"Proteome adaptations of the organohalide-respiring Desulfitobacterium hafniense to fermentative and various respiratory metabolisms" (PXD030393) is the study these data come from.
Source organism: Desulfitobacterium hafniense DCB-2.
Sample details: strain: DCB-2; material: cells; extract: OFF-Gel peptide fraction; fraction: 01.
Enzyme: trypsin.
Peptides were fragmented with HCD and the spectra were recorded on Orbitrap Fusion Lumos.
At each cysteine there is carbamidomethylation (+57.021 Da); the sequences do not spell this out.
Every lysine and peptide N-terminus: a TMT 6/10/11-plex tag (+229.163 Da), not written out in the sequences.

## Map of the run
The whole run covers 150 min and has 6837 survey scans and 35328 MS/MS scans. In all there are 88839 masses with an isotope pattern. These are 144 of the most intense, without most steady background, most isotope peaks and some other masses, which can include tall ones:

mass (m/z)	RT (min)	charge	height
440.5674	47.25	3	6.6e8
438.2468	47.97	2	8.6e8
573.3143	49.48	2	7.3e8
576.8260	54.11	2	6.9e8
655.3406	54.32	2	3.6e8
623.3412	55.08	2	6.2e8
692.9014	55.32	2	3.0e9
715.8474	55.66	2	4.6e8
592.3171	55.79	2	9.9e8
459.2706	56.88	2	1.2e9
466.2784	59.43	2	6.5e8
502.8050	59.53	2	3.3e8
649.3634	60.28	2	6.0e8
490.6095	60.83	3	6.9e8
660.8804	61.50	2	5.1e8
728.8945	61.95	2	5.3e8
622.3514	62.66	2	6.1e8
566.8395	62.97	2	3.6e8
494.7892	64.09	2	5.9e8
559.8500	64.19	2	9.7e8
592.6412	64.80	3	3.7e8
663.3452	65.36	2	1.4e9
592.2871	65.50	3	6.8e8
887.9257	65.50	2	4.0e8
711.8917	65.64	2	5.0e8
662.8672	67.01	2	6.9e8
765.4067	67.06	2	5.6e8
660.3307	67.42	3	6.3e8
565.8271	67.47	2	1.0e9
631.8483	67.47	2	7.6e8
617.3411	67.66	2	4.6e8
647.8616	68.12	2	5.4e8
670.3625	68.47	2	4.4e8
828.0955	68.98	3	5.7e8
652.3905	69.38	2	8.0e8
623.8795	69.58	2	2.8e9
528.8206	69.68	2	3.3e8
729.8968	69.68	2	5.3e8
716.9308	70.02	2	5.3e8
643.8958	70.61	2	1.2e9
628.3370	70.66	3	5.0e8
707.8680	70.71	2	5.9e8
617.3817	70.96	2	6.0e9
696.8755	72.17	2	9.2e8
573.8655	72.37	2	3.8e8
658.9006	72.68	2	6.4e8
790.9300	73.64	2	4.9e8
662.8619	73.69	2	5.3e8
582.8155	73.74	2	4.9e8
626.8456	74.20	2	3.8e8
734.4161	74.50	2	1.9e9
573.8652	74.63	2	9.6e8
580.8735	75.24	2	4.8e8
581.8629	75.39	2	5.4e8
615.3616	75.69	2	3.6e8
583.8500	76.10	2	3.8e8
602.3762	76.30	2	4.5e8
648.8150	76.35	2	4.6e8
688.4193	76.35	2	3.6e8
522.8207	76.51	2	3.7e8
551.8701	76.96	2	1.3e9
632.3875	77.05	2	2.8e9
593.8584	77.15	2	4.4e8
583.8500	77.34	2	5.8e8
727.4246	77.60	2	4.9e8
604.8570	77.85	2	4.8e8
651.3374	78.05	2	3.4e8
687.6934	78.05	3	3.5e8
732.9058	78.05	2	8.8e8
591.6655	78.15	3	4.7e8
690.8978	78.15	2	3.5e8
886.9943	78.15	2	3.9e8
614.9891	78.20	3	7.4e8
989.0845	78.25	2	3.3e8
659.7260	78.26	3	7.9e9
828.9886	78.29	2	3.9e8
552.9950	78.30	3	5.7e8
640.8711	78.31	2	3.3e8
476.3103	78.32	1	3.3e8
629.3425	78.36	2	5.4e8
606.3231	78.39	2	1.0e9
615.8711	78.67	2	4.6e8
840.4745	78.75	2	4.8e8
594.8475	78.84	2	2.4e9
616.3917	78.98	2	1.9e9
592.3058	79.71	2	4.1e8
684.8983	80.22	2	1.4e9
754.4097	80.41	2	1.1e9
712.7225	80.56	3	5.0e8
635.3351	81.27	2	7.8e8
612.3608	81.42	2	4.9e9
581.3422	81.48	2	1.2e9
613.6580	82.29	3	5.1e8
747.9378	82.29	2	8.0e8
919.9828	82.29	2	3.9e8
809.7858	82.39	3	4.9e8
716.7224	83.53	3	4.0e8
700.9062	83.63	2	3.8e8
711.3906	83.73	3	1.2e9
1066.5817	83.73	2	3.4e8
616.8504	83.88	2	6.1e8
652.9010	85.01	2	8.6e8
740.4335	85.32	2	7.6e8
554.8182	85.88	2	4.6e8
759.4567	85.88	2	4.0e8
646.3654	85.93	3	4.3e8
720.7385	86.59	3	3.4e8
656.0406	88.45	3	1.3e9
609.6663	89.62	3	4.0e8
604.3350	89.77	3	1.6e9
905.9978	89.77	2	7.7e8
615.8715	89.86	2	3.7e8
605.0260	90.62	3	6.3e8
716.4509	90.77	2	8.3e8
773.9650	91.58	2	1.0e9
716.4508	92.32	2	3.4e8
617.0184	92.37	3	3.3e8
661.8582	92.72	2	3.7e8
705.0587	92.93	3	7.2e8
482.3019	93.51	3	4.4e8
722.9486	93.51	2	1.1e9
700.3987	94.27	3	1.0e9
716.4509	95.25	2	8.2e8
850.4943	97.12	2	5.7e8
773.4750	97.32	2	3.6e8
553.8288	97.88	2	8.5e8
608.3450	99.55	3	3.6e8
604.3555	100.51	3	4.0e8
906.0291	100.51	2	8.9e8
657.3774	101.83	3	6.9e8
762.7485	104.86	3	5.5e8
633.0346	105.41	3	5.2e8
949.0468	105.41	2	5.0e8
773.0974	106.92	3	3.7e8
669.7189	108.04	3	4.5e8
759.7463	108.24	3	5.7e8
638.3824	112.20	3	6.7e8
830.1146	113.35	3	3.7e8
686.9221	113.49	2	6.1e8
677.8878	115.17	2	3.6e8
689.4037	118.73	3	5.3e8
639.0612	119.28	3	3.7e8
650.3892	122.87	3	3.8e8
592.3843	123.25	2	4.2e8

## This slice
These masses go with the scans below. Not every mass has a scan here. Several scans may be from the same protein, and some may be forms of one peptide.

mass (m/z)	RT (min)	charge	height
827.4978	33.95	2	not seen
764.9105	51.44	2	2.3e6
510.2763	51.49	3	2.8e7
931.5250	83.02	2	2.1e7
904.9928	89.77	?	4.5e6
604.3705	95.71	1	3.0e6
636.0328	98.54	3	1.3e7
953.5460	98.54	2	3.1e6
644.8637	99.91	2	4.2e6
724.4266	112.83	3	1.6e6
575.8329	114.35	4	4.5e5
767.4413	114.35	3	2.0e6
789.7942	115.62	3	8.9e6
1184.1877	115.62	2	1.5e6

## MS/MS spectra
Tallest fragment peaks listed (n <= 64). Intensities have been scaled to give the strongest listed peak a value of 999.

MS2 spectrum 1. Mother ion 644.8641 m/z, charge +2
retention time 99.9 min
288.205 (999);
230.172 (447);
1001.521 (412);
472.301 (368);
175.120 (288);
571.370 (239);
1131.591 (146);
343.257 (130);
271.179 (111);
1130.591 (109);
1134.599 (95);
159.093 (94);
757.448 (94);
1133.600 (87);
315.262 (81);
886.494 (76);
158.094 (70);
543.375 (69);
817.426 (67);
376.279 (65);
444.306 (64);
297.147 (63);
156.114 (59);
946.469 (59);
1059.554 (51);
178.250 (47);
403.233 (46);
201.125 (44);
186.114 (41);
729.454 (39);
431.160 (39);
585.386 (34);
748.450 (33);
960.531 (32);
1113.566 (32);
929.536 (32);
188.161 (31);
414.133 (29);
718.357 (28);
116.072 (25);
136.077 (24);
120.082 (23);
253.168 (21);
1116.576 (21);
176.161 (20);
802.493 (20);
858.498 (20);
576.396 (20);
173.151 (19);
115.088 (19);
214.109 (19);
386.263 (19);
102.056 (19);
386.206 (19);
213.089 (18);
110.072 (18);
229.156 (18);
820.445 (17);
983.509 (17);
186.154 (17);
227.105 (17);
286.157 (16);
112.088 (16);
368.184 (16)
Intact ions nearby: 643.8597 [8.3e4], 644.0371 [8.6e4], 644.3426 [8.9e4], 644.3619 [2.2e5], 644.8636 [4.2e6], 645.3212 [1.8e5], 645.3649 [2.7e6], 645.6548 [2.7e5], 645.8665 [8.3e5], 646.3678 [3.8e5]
Matched peaks: 288.205 is y2, 230.172 is cleaved tag, 1001.521 is b6, 472.301 is b2, 175.120 is y1, 571.370 is b3, 343.257 is b1, 271.179 is y2-NH3, 159.093 is immonium W, 757.448 is b4, 315.262 is a1, 886.494 is b5, 158.094 is y1-NH3, 543.375 is a3, 817.426 is y6, 444.306 is a2, 946.469 is y7, 403.233 is y3, 729.454 is a4, 431.160 is int. WED, 718.357 is y5, 858.498 is a5, 102.056 is immonium E, 386.206 is y3-NH3, 983.509 is b6-H2O, 286.157 is int. VW, 112.088 is immonium R-NH3
Peptide call: LEVWEDLR
Estimated confidence: 0.99
From: Uncharacterized protein (Dhaf_1557, B8FP82)
Another precursor seems to contribute: IELYPDVAPETVK (3+), giving 376.279 is y1, 576.396 is y3, 585.386 is b3, 748.450 is b4, 802.493 is y5, 960.531 is b6

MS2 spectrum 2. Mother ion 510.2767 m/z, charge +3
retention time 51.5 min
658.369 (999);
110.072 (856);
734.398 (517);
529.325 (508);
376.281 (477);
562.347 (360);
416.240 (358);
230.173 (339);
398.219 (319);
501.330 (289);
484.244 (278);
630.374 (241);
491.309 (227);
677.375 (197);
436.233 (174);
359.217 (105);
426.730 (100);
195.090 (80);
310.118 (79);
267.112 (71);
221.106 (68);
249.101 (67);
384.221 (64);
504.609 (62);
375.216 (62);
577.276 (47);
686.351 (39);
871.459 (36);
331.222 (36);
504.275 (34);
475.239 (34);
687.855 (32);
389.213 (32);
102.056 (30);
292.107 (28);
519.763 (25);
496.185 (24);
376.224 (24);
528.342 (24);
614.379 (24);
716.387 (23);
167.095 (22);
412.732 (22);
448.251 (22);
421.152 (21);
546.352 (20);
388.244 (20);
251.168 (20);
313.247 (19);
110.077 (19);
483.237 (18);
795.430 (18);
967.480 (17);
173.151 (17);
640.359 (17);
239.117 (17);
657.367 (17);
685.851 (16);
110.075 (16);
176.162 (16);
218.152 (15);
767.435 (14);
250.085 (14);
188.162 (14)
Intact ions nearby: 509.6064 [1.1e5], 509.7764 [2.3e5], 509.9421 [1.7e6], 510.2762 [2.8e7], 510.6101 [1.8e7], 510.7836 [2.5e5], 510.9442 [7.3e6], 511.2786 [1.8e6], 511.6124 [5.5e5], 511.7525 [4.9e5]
Matched peaks: 658.369 is b4, 110.072 is immonium H, 734.398 is y5, 529.325 is b3, 376.281 is y1, 562.347 is y3, 416.240 is b2, 230.173 is cleaved tag, 398.219 is b5++, 501.330 is a3, 484.244 is b7++, 630.374 is a4, 491.309 is y2, 677.375 is y4, 436.233 is y6++, 359.217 is b1, 426.730 is b6++, 195.090 is int. HG, 310.118 is int. HGD, 267.112 is int. EH, 249.101 is int. EH-H2O, 504.609 is parent-H2O+++ 13C, 577.276 is b9++, 871.459 is y6, 331.222 is a1, 504.275 is parent-H2O+++, 475.239 is b7-H2O++, 389.213 is b5-H2O++, 102.056 is immonium E, 519.763 is b8++, 716.387 is y5-H2O, 167.095 is int. HG-CO, 388.244 is a2, 795.430 is b5, 967.480 is b7, 640.359 is b4-H2O, 239.117 is int. EH-CO, 767.435 is a5
Peptide call: EGIEHGDADK
Estimated confidence: 0.99
From: Metal-sensitive transcriptional repressor (Dhaf_0101, B8FY65)

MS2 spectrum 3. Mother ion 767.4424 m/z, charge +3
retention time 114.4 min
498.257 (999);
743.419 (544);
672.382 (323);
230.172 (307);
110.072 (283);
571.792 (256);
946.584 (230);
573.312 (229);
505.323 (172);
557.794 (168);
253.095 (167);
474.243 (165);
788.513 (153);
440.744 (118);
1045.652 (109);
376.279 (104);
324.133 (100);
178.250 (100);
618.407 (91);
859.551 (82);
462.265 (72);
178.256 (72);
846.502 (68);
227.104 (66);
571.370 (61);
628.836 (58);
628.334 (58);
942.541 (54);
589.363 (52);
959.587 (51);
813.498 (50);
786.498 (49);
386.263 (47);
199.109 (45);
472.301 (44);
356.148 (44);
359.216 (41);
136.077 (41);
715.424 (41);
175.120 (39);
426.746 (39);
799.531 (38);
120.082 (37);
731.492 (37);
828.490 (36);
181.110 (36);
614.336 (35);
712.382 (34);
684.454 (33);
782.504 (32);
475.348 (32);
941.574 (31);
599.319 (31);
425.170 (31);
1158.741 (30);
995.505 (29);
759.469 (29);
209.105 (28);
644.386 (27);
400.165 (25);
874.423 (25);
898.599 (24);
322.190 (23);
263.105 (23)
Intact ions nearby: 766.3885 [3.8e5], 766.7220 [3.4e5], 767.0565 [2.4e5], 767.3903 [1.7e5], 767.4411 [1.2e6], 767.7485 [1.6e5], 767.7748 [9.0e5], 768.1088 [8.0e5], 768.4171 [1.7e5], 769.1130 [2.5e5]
Matched peaks: 498.257 is b7++, 743.419 is b5, 672.382 is b4, 230.172 is cleaved tag, 110.072 is immonium H, 571.792 is b8++, 946.584 is y7, 573.312 is b3, 505.323 is y2, 253.095 is int. HD, 474.243 is b2, 788.513 is y5, 440.744 is b6++, 1045.652 is y8, 324.133 is int. AHD, 618.407 is y3, 859.551 is y6, 628.836 is b9++ 13C, 628.334 is b9++, 359.216 is b1, 715.424 is a5, 120.082 is immonium F, 731.492 is y4, 181.110 is int. AH-CO, 712.382 is b11-H2O++, 1158.741 is y9, 995.505 is b7, 209.105 is int. AH, 644.386 is a4, 400.165 is int. HDF, 263.105 is int. DF
Peptide call: EDVVAHDFLVSAGLIKE
Estimated confidence: 0.99
From: Substrate-binding region of ABC-type glycine betaine transport system (Dhaf_2802, B8FXA7)

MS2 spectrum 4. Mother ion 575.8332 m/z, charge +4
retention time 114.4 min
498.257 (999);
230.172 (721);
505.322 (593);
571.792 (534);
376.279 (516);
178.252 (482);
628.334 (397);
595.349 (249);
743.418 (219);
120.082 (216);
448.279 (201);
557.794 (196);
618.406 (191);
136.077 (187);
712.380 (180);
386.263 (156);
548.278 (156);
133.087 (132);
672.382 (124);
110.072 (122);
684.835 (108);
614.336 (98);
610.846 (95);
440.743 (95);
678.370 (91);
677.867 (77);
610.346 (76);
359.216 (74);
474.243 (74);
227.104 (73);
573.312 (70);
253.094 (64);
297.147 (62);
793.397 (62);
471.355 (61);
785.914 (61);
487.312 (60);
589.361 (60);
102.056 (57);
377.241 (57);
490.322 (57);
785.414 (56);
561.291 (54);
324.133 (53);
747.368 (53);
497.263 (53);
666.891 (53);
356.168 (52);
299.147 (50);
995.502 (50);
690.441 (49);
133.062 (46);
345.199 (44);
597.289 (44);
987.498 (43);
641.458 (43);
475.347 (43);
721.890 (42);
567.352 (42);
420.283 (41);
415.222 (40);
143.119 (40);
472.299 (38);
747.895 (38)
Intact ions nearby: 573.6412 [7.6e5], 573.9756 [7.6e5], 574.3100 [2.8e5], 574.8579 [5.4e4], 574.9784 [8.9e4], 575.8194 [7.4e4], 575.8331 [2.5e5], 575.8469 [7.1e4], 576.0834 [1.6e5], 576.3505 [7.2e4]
The same neutral mass as scan 3, in a different charge state and at about the same time. Recurring here: scan 3's b5, b6++, b7, b7++, b8++, b9++, y2 and y3.
Matched peaks: 498.257 is b7++, 230.172 is cleaved tag, 505.322 is y2, 571.792 is b8++, 628.334 is b9++, 743.418 is b5, 120.082 is immonium F, 618.406 is y3, 712.380 is b11-H2O++, 672.382 is b4, 110.072 is immonium H, 440.743 is b6++, 678.370 is b10++ 13C, 677.867 is b10++, 359.216 is b1, 474.243 is b2, 573.312 is b3, 253.094 is int. HD, 471.355 is int. IK, 785.914 is b13++ 13C, 487.312 is y2-H2O, 102.056 is immonium E, 785.414 is b13++, 324.133 is int. AHD, 995.502 is b7, 641.458 is int. GLIK, 747.895 is b12-H2O++
Peptide call: EDVVAHDFLVSAGLIKE
Estimated confidence: 0.99
From: Substrate-binding region of ABC-type glycine betaine transport system (Dhaf_2802, B8FXA7)

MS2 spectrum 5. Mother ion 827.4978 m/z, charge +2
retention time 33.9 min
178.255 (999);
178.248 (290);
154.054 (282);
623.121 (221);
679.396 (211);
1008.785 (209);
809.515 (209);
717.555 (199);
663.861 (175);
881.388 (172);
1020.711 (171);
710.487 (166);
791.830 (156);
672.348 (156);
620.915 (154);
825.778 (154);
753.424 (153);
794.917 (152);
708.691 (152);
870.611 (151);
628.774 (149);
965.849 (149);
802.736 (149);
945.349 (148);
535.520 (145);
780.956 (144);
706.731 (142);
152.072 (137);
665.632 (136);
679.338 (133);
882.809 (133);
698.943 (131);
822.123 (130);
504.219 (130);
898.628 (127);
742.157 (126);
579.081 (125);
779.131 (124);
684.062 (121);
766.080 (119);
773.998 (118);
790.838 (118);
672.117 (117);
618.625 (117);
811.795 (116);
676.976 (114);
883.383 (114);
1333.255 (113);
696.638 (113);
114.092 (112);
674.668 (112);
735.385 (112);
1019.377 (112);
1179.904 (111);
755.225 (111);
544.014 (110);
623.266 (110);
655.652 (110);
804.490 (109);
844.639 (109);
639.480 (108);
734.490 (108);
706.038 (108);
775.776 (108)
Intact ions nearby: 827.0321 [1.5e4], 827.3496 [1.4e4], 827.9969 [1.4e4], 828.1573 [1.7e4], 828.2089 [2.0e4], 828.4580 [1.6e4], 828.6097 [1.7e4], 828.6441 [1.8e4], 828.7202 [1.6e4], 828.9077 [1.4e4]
Matched peaks: nothing assigned
Peptide call: no confident match

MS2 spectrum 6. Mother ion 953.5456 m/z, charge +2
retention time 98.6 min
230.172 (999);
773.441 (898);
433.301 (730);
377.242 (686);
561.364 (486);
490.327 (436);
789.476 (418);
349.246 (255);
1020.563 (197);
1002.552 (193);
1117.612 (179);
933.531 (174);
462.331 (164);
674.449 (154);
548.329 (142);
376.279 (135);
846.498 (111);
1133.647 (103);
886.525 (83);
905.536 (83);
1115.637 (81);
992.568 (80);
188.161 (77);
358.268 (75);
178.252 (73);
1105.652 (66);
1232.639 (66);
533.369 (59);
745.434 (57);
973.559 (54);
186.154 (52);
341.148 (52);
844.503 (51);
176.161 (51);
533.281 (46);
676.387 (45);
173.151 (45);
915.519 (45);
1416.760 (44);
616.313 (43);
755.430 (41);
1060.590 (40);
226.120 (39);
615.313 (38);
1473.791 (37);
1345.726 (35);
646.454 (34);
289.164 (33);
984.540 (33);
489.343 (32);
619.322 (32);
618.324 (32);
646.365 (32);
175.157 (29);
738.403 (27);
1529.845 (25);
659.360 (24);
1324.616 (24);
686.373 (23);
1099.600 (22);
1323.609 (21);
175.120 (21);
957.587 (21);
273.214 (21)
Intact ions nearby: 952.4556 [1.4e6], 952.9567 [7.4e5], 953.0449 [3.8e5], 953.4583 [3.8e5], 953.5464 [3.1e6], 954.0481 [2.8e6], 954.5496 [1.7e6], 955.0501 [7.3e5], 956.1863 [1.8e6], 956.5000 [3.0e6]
Matched peaks: 230.172 is cleaved tag, 773.441 is y5, 433.301 is y2, 377.242 is b1, 561.364 is b3, 490.327 is b2, 789.476 is b5, 349.246 is a1, 1020.563 is b8, 1002.552 is b8-H2O, 1117.612 is y9, 933.531 is b7, 462.331 is a2, 674.449 is b4, 548.329 is y3, 376.279 is y1, 846.498 is b6, 1133.647 is b9, 886.525 is y6, 905.536 is a7, 1115.637 is b9-H2O, 992.568 is a8, 358.268 is y1-H2O, 1105.652 is a9, 1232.639 is y10, 533.369 is a3, 973.559 is y7, 341.148 is int. PQD, 676.387 is y4, 915.519 is b7-H2O, 1416.760 is y12, 755.430 is y5-H2O, 1060.590 is y8, 226.120 is int. PQ, 1473.791 is b12, 1345.726 is y11, 646.454 is a4, 1529.845 is y13, 659.360 is y4-NH3, 1099.600 is y9-H2O
Peptide call: FIALDGSSLPQDGK
Estimated confidence: 0.99
From: D-alanine--D-alanine ligase (ddl, B8FWD5)

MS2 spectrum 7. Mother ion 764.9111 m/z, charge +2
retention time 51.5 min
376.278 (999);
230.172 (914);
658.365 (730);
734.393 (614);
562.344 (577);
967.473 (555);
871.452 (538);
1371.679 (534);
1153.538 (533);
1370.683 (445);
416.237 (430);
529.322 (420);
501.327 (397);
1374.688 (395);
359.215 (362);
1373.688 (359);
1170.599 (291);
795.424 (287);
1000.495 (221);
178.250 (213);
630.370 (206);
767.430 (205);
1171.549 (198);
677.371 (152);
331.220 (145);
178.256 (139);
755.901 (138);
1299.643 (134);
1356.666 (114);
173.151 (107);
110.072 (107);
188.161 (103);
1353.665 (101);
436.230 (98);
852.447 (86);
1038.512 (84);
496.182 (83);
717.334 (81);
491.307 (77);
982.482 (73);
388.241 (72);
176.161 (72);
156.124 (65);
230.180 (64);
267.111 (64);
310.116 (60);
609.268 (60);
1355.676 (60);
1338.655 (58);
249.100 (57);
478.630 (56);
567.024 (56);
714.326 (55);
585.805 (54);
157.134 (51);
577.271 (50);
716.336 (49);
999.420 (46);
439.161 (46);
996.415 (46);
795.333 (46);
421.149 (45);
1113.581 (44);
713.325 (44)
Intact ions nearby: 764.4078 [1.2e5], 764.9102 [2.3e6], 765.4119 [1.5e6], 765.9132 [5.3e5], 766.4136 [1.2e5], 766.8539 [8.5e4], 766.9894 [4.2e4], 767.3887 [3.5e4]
Same neutral mass as scan 2, in a different charge state and at about the same time. The peaks in common include scan 2's b9++, y1, y2, y3, y4, y5, y6 and y6++.
Matched peaks: 376.278 is y1, 230.172 is cleaved tag, 658.365 is b4, 734.393 is y5, 562.344 is y3, 967.473 is b7, 871.452 is y6, 1153.538 is b9, 416.237 is b2, 529.322 is b3, 501.327 is a3, 359.215 is b1, 1170.599 is y9, 795.424 is b5, 1000.495 is y7, 630.370 is a4, 767.430 is a5, 677.371 is y4, 331.220 is a1, 755.901 is parent-H2O++, 110.072 is immonium H, 436.230 is y6++, 852.447 is b6, 1038.512 is b8, 491.307 is y2, 982.482 is y7-H2O, 388.241 is a2, 267.111 is int. EH, 310.116 is int. HGD, 249.100 is int. EH-H2O, 585.805 is y9++, 577.271 is b9++, 439.161 is int. EHGD, 1113.581 is y8
Peptide call: EGIEHGDADK
Estimated confidence: 0.99
From: Metal-sensitive transcriptional repressor (Dhaf_0101, B8FY65)

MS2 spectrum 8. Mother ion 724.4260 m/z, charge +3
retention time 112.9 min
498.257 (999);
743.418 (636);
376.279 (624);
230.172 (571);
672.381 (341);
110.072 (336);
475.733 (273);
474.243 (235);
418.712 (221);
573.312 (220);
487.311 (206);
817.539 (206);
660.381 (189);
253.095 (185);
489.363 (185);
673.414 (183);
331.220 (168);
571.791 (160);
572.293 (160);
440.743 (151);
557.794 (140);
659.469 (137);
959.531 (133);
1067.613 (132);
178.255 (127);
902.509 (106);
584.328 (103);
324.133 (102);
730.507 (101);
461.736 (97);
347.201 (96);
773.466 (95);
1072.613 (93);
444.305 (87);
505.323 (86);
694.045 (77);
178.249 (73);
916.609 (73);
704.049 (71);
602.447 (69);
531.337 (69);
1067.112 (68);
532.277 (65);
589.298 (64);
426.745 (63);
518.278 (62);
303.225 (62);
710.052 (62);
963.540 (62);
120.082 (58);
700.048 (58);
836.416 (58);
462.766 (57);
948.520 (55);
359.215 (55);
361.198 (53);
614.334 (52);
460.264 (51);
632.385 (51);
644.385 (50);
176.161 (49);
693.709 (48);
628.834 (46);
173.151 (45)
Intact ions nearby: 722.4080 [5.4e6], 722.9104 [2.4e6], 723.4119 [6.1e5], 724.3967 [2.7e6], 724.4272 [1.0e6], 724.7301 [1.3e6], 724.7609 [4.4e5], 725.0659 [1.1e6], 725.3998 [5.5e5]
Relative to scan 4, this peptide measures about 129.05 Da lighter. The peaks in common include that scan's b1, b2, b3, b4, b5, b6++, b7++ and b8++. Shifted by that mass: that scan's y2 to 376.279 (y1 here), y3 to 489.363 (y2 here).
Matched peaks: 498.257 is b7++, 743.418 is b5, 376.279 is y1, 230.172 is cleaved tag, 672.381 is b4, 110.072 is immonium H, 474.243 is b2, 573.312 is b3, 817.539 is y6, 253.095 is int. HD, 489.363 is y2, 331.220 is a1, 571.791 is b8++, 572.293 is b8++ 13C, 440.743 is b6++, 659.469 is y4, 324.133 is int. AHD, 730.507 is y5, 916.609 is y7, 602.447 is y3, 120.082 is immonium F, 359.215 is b1, 644.385 is a4
Peptide call: EDVVAHDFLVSAGLIK
Estimated confidence: 0.99
From: Substrate-binding region of ABC-type glycine betaine transport system (Dhaf_2802, B8FXA7)

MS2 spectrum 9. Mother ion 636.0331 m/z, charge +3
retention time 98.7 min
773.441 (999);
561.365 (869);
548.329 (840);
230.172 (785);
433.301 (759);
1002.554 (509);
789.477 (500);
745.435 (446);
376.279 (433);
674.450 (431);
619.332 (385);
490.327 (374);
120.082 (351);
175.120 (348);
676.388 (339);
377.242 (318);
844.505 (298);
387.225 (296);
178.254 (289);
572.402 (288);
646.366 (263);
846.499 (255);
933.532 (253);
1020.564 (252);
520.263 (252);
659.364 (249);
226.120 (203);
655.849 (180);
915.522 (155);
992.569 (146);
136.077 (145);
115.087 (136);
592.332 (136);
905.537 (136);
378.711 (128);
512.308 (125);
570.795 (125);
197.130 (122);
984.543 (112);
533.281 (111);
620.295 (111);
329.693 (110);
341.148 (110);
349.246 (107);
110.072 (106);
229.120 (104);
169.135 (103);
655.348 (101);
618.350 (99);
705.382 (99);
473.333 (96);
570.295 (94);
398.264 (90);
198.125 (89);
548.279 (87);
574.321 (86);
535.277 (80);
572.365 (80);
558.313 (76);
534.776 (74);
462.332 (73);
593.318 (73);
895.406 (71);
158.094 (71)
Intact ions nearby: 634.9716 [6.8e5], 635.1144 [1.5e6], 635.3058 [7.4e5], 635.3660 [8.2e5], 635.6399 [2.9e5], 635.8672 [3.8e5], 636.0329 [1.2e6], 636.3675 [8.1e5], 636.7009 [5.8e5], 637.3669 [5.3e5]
Same neutral mass as scan 6, at another charge and at about the same time. Recurring here: that scan's b6, b7, b8, y1, y2, y3, y4 and y5.
Matched peaks: 773.441 is y5, 561.365 is b3, 548.329 is y3, 230.172 is cleaved tag, 433.301 is y2, 1002.554 is b8-H2O, 789.477 is b5, 376.279 is y1, 674.450 is b4, 490.327 is b2, 120.082 is immonium F, 676.388 is y4, 377.242 is b1, 387.225 is y5++, 846.499 is b6, 933.532 is b7, 1020.564 is b8, 659.364 is y4-NH3, 226.120 is int. PQ, 915.522 is b7-H2O, 992.569 is a8, 905.537 is a7, 378.711 is y5-NH3++, 329.693 is y4-H2O++, 341.148 is int. PQD, 349.246 is a1, 229.120 is int. LD, 198.125 is int. PQ-CO, 462.332 is a2
Peptide call: FIALDGSSLPQDGK
Estimated confidence: 0.99
From: D-alanine--D-alanine ligase (ddl, B8FWD5)

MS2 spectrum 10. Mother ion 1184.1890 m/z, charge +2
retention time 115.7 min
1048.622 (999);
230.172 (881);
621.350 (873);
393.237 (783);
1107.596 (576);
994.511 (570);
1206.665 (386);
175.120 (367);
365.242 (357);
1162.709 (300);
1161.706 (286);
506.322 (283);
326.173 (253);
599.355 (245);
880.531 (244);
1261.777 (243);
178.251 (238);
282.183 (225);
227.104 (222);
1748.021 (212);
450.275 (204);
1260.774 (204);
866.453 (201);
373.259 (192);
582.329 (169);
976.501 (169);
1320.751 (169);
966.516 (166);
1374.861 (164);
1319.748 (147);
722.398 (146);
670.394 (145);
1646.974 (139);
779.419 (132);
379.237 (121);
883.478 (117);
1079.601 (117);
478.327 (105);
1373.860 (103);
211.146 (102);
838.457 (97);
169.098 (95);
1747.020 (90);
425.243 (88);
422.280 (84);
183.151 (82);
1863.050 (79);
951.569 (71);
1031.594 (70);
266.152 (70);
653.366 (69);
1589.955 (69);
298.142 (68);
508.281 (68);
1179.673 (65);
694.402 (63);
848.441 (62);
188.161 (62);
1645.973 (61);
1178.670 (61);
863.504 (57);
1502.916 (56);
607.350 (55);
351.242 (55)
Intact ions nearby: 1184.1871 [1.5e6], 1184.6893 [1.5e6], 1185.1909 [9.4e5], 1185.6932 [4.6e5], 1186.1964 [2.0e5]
Matched peaks: 1048.622 is y10, 230.172 is cleaved tag, 621.350 is b3, 393.237 is b1, 1107.596 is b8, 994.511 is b7, 1206.665 is b9, 175.120 is y1, 365.242 is a1, 1162.709 is y11 13C, 1161.706 is y11, 506.322 is b2, 326.173 is int. PEV, 599.355 is y5, 880.531 is y8, 1261.777 is y12 13C, 282.183 is int. IPA, 227.104 is int. PE, 450.275 is int. PAPLA, 1260.774 is y12, 866.453 is b6, 373.259 is y3, 582.329 is y5-NH3, 976.501 is b7-H2O, 1320.751 is b10 13C, 966.516 is a7, 1374.861 is y13 13C, 1319.748 is b10, 722.398 is b4, 670.394 is y6, 779.419 is b5, 379.237 is int. IPAP, 1079.601 is a8, 478.327 is a2, 1373.860 is y13, 211.146 is int. IP, 838.457 is a6, 169.098 is int. PA, 1747.020 is y17, 425.243 is int. PEVV, 183.151 is int. IP-CO, 951.569 is y9, 1031.594 is y10-NH3, 266.152 is int. PAP, 653.366 is y6-NH3, 298.142 is int. APE, 508.281 is int. PLAPE, 1179.673 is a9 13C, 694.402 is a4, 848.441 is b6-H2O, 1645.973 is y16, 1178.670 is a9, 863.504 is y8-NH3, 607.350 is int. PLAPEV
Peptide call: YIDTGSQLVIPAPLAPEVVR
Estimated confidence: 0.99
From: D-alanine--D-alanine ligase (ddl, B8FWD5)

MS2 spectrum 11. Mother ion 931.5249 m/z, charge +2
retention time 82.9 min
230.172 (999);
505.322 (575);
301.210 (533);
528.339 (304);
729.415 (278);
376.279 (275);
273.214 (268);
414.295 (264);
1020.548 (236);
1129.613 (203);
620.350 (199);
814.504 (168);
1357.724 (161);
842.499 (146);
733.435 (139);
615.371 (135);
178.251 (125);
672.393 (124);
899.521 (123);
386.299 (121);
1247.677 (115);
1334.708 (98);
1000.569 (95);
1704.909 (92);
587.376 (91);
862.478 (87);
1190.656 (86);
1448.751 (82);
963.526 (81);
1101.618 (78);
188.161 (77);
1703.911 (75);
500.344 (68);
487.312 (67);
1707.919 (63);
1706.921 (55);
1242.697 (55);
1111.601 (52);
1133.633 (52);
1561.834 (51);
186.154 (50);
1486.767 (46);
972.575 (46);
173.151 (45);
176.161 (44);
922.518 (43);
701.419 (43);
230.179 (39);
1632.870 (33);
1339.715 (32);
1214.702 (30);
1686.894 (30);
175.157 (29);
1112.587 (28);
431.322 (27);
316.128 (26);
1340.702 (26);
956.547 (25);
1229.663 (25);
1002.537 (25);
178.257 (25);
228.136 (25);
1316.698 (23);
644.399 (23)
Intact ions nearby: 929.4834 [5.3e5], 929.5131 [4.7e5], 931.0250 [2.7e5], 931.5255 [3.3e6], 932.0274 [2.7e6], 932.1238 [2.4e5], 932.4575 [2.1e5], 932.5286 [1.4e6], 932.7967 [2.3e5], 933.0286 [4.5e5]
Matched peaks: 230.172 is cleaved tag, 505.322 is y2, 301.210 is b1, 528.339 is b3, 729.415 is b6, 376.279 is y1, 273.214 is a1, 414.295 is b2, 1020.548 is y7, 1129.613 is b10, 620.350 is y3, 814.504 is a7, 1357.724 is b12, 842.499 is b7, 733.435 is y4, 615.371 is b4, 672.393 is b5, 899.521 is b8, 386.299 is a2, 1247.677 is y10, 1334.708 is y11, 1000.569 is b9, 587.376 is a4, 862.478 is y5, 1190.656 is y9, 1448.751 is y12, 963.526 is y6, 1101.618 is a10, 500.344 is a3, 487.312 is y2-H2O, 1242.697 is b11, 1111.601 is b10-H2O, 1133.633 is y8, 1561.834 is y13, 1486.767 is b13, 972.575 is a9, 922.518 is parent-H2O++, 701.419 is a6, 1339.715 is b12-H2O, 1214.702 is a11, 1112.587 is b10-NH3, 316.128 is int. NSGG, 1340.702 is b12-NH3, 1229.663 is y10-H2O, 1002.537 is y7-H2O, 228.136 is int. LN, 1316.698 is y11-H2O, 644.399 is a5
Peptide call: ALNSGGLGTEIDEK
Estimated confidence: 0.99
From: Uncharacterized protein (Dhaf_1557, B8FP82)

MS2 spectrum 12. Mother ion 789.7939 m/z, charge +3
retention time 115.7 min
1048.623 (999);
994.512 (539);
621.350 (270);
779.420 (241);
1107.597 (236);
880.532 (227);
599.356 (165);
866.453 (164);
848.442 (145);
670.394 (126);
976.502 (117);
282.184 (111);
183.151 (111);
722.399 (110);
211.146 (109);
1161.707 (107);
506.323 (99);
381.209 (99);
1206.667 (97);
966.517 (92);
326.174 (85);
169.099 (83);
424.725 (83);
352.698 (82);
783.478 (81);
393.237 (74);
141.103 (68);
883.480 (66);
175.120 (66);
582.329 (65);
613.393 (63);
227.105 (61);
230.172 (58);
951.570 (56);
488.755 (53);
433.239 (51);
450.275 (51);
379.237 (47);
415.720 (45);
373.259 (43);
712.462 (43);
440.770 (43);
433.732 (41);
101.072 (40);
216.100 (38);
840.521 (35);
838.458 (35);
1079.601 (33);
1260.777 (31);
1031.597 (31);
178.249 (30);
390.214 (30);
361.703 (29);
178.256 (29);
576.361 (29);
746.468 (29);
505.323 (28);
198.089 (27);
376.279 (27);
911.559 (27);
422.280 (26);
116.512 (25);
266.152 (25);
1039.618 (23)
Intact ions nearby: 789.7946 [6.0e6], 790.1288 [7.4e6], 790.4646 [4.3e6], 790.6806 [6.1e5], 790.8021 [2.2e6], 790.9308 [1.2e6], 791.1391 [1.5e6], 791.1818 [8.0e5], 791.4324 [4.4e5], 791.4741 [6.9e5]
Same neutral mass as scan 10, in a different charge state and at about the same time. The peaks in common include scan 10's y3, y5, y6, y8, y9, y10, y11 and y12.
Matched peaks: 1048.623 is y10, 994.512 is b7, 621.350 is b3, 779.420 is b5, 1107.597 is b8, 880.532 is y8, 599.356 is y5, 866.453 is b6, 848.442 is b6-H2O, 670.394 is y6, 976.502 is b7-H2O, 282.184 is int. IPA, 183.151 is int. IP-CO, 722.399 is b4, 211.146 is int. IP, 1161.707 is y11, 506.323 is b2, 1206.667 is b9, 966.517 is a7, 326.174 is int. PEV, 169.099 is int. PA, 783.478 is y7, 393.237 is b1, 141.103 is int. PA-CO, 175.120 is y1, 582.329 is y5-NH3, 227.105 is int. PE, 230.172 is cleaved tag, 951.570 is y9, 450.275 is int. PAPLA, 379.237 is int. IPAP, 373.259 is y3, 440.770 is y8++, 101.072 is immonium Q, 216.100 is int. SQ, 838.458 is a6, 1079.601 is a8, 1260.777 is y12, 1031.597 is y10-NH3, 198.089 is int. SQ-H2O, 266.152 is int. PAP
Peptide call: YIDTGSQLVIPAPLAPEVVR
Estimated confidence: 0.99
From: D-alanine--D-alanine ligase (ddl, B8FWD5)
Another precursor seems to contribute: AIAQVQAQVADLSVAVAEK (3+), giving 376.279 is y1, 505.323 is y2, 576.361 is y3, 613.393 is b4, 712.462 is b5, 746.468 is y5, 840.521 is b6, 911.559 is b7, 1039.618 is b8

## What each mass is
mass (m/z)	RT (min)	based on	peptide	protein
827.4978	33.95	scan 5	unassigned	-
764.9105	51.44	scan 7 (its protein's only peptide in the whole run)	EGIEHGDADK	Metal-sensitive transcriptional repressor (B8FY65) (rests on one peptide)
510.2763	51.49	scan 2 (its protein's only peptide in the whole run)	EGIEHGDADK	Metal-sensitive transcriptional repressor (B8FY65) (rests on one peptide)
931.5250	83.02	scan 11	ALNSGGLGTEIDEK	Uncharacterized protein (B8FP82)
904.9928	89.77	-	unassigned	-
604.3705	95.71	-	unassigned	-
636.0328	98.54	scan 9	FIALDGSSLPQDGK	ddl
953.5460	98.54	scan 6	FIALDGSSLPQDGK	ddl
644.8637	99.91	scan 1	LEVWEDLR	Uncharacterized protein (B8FP82)
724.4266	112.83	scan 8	EDVVAHDFLVSAGLIK	Substrate-binding region of ABC-type glycine betaine transport system (B8FXA7)
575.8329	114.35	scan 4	EDVVAHDFLVSAGLIKE	Substrate-binding region of ABC-type glycine betaine transport system (B8FXA7)
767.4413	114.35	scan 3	EDVVAHDFLVSAGLIKE	Substrate-binding region of ABC-type glycine betaine transport system (B8FXA7)
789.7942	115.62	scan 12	YIDTGSQLVIPAPLAPEVVR	ddl
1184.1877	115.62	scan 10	YIDTGSQLVIPAPLAPEVVR	ddl

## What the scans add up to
- Scans 1 and 11: 2 peptides of Uncharacterized protein (Dhaf_1557, B8FP82). These scans cover residues 148-155 and 221-234 of its 303 residues.
- Scans 3, 4 and 8: 2 peptides of Substrate-binding region of ABC-type glycine betaine transport system (Dhaf_2802, B8FXA7). These scans cover residues 301-317 of its 317 residues.
- Scans 6, 9, 10 and 12: 2 peptides of D-alanine--D-alanine ligase (ddl, B8FWD5). These scans cover residues 80-93 and 258-277 of its 361 residues.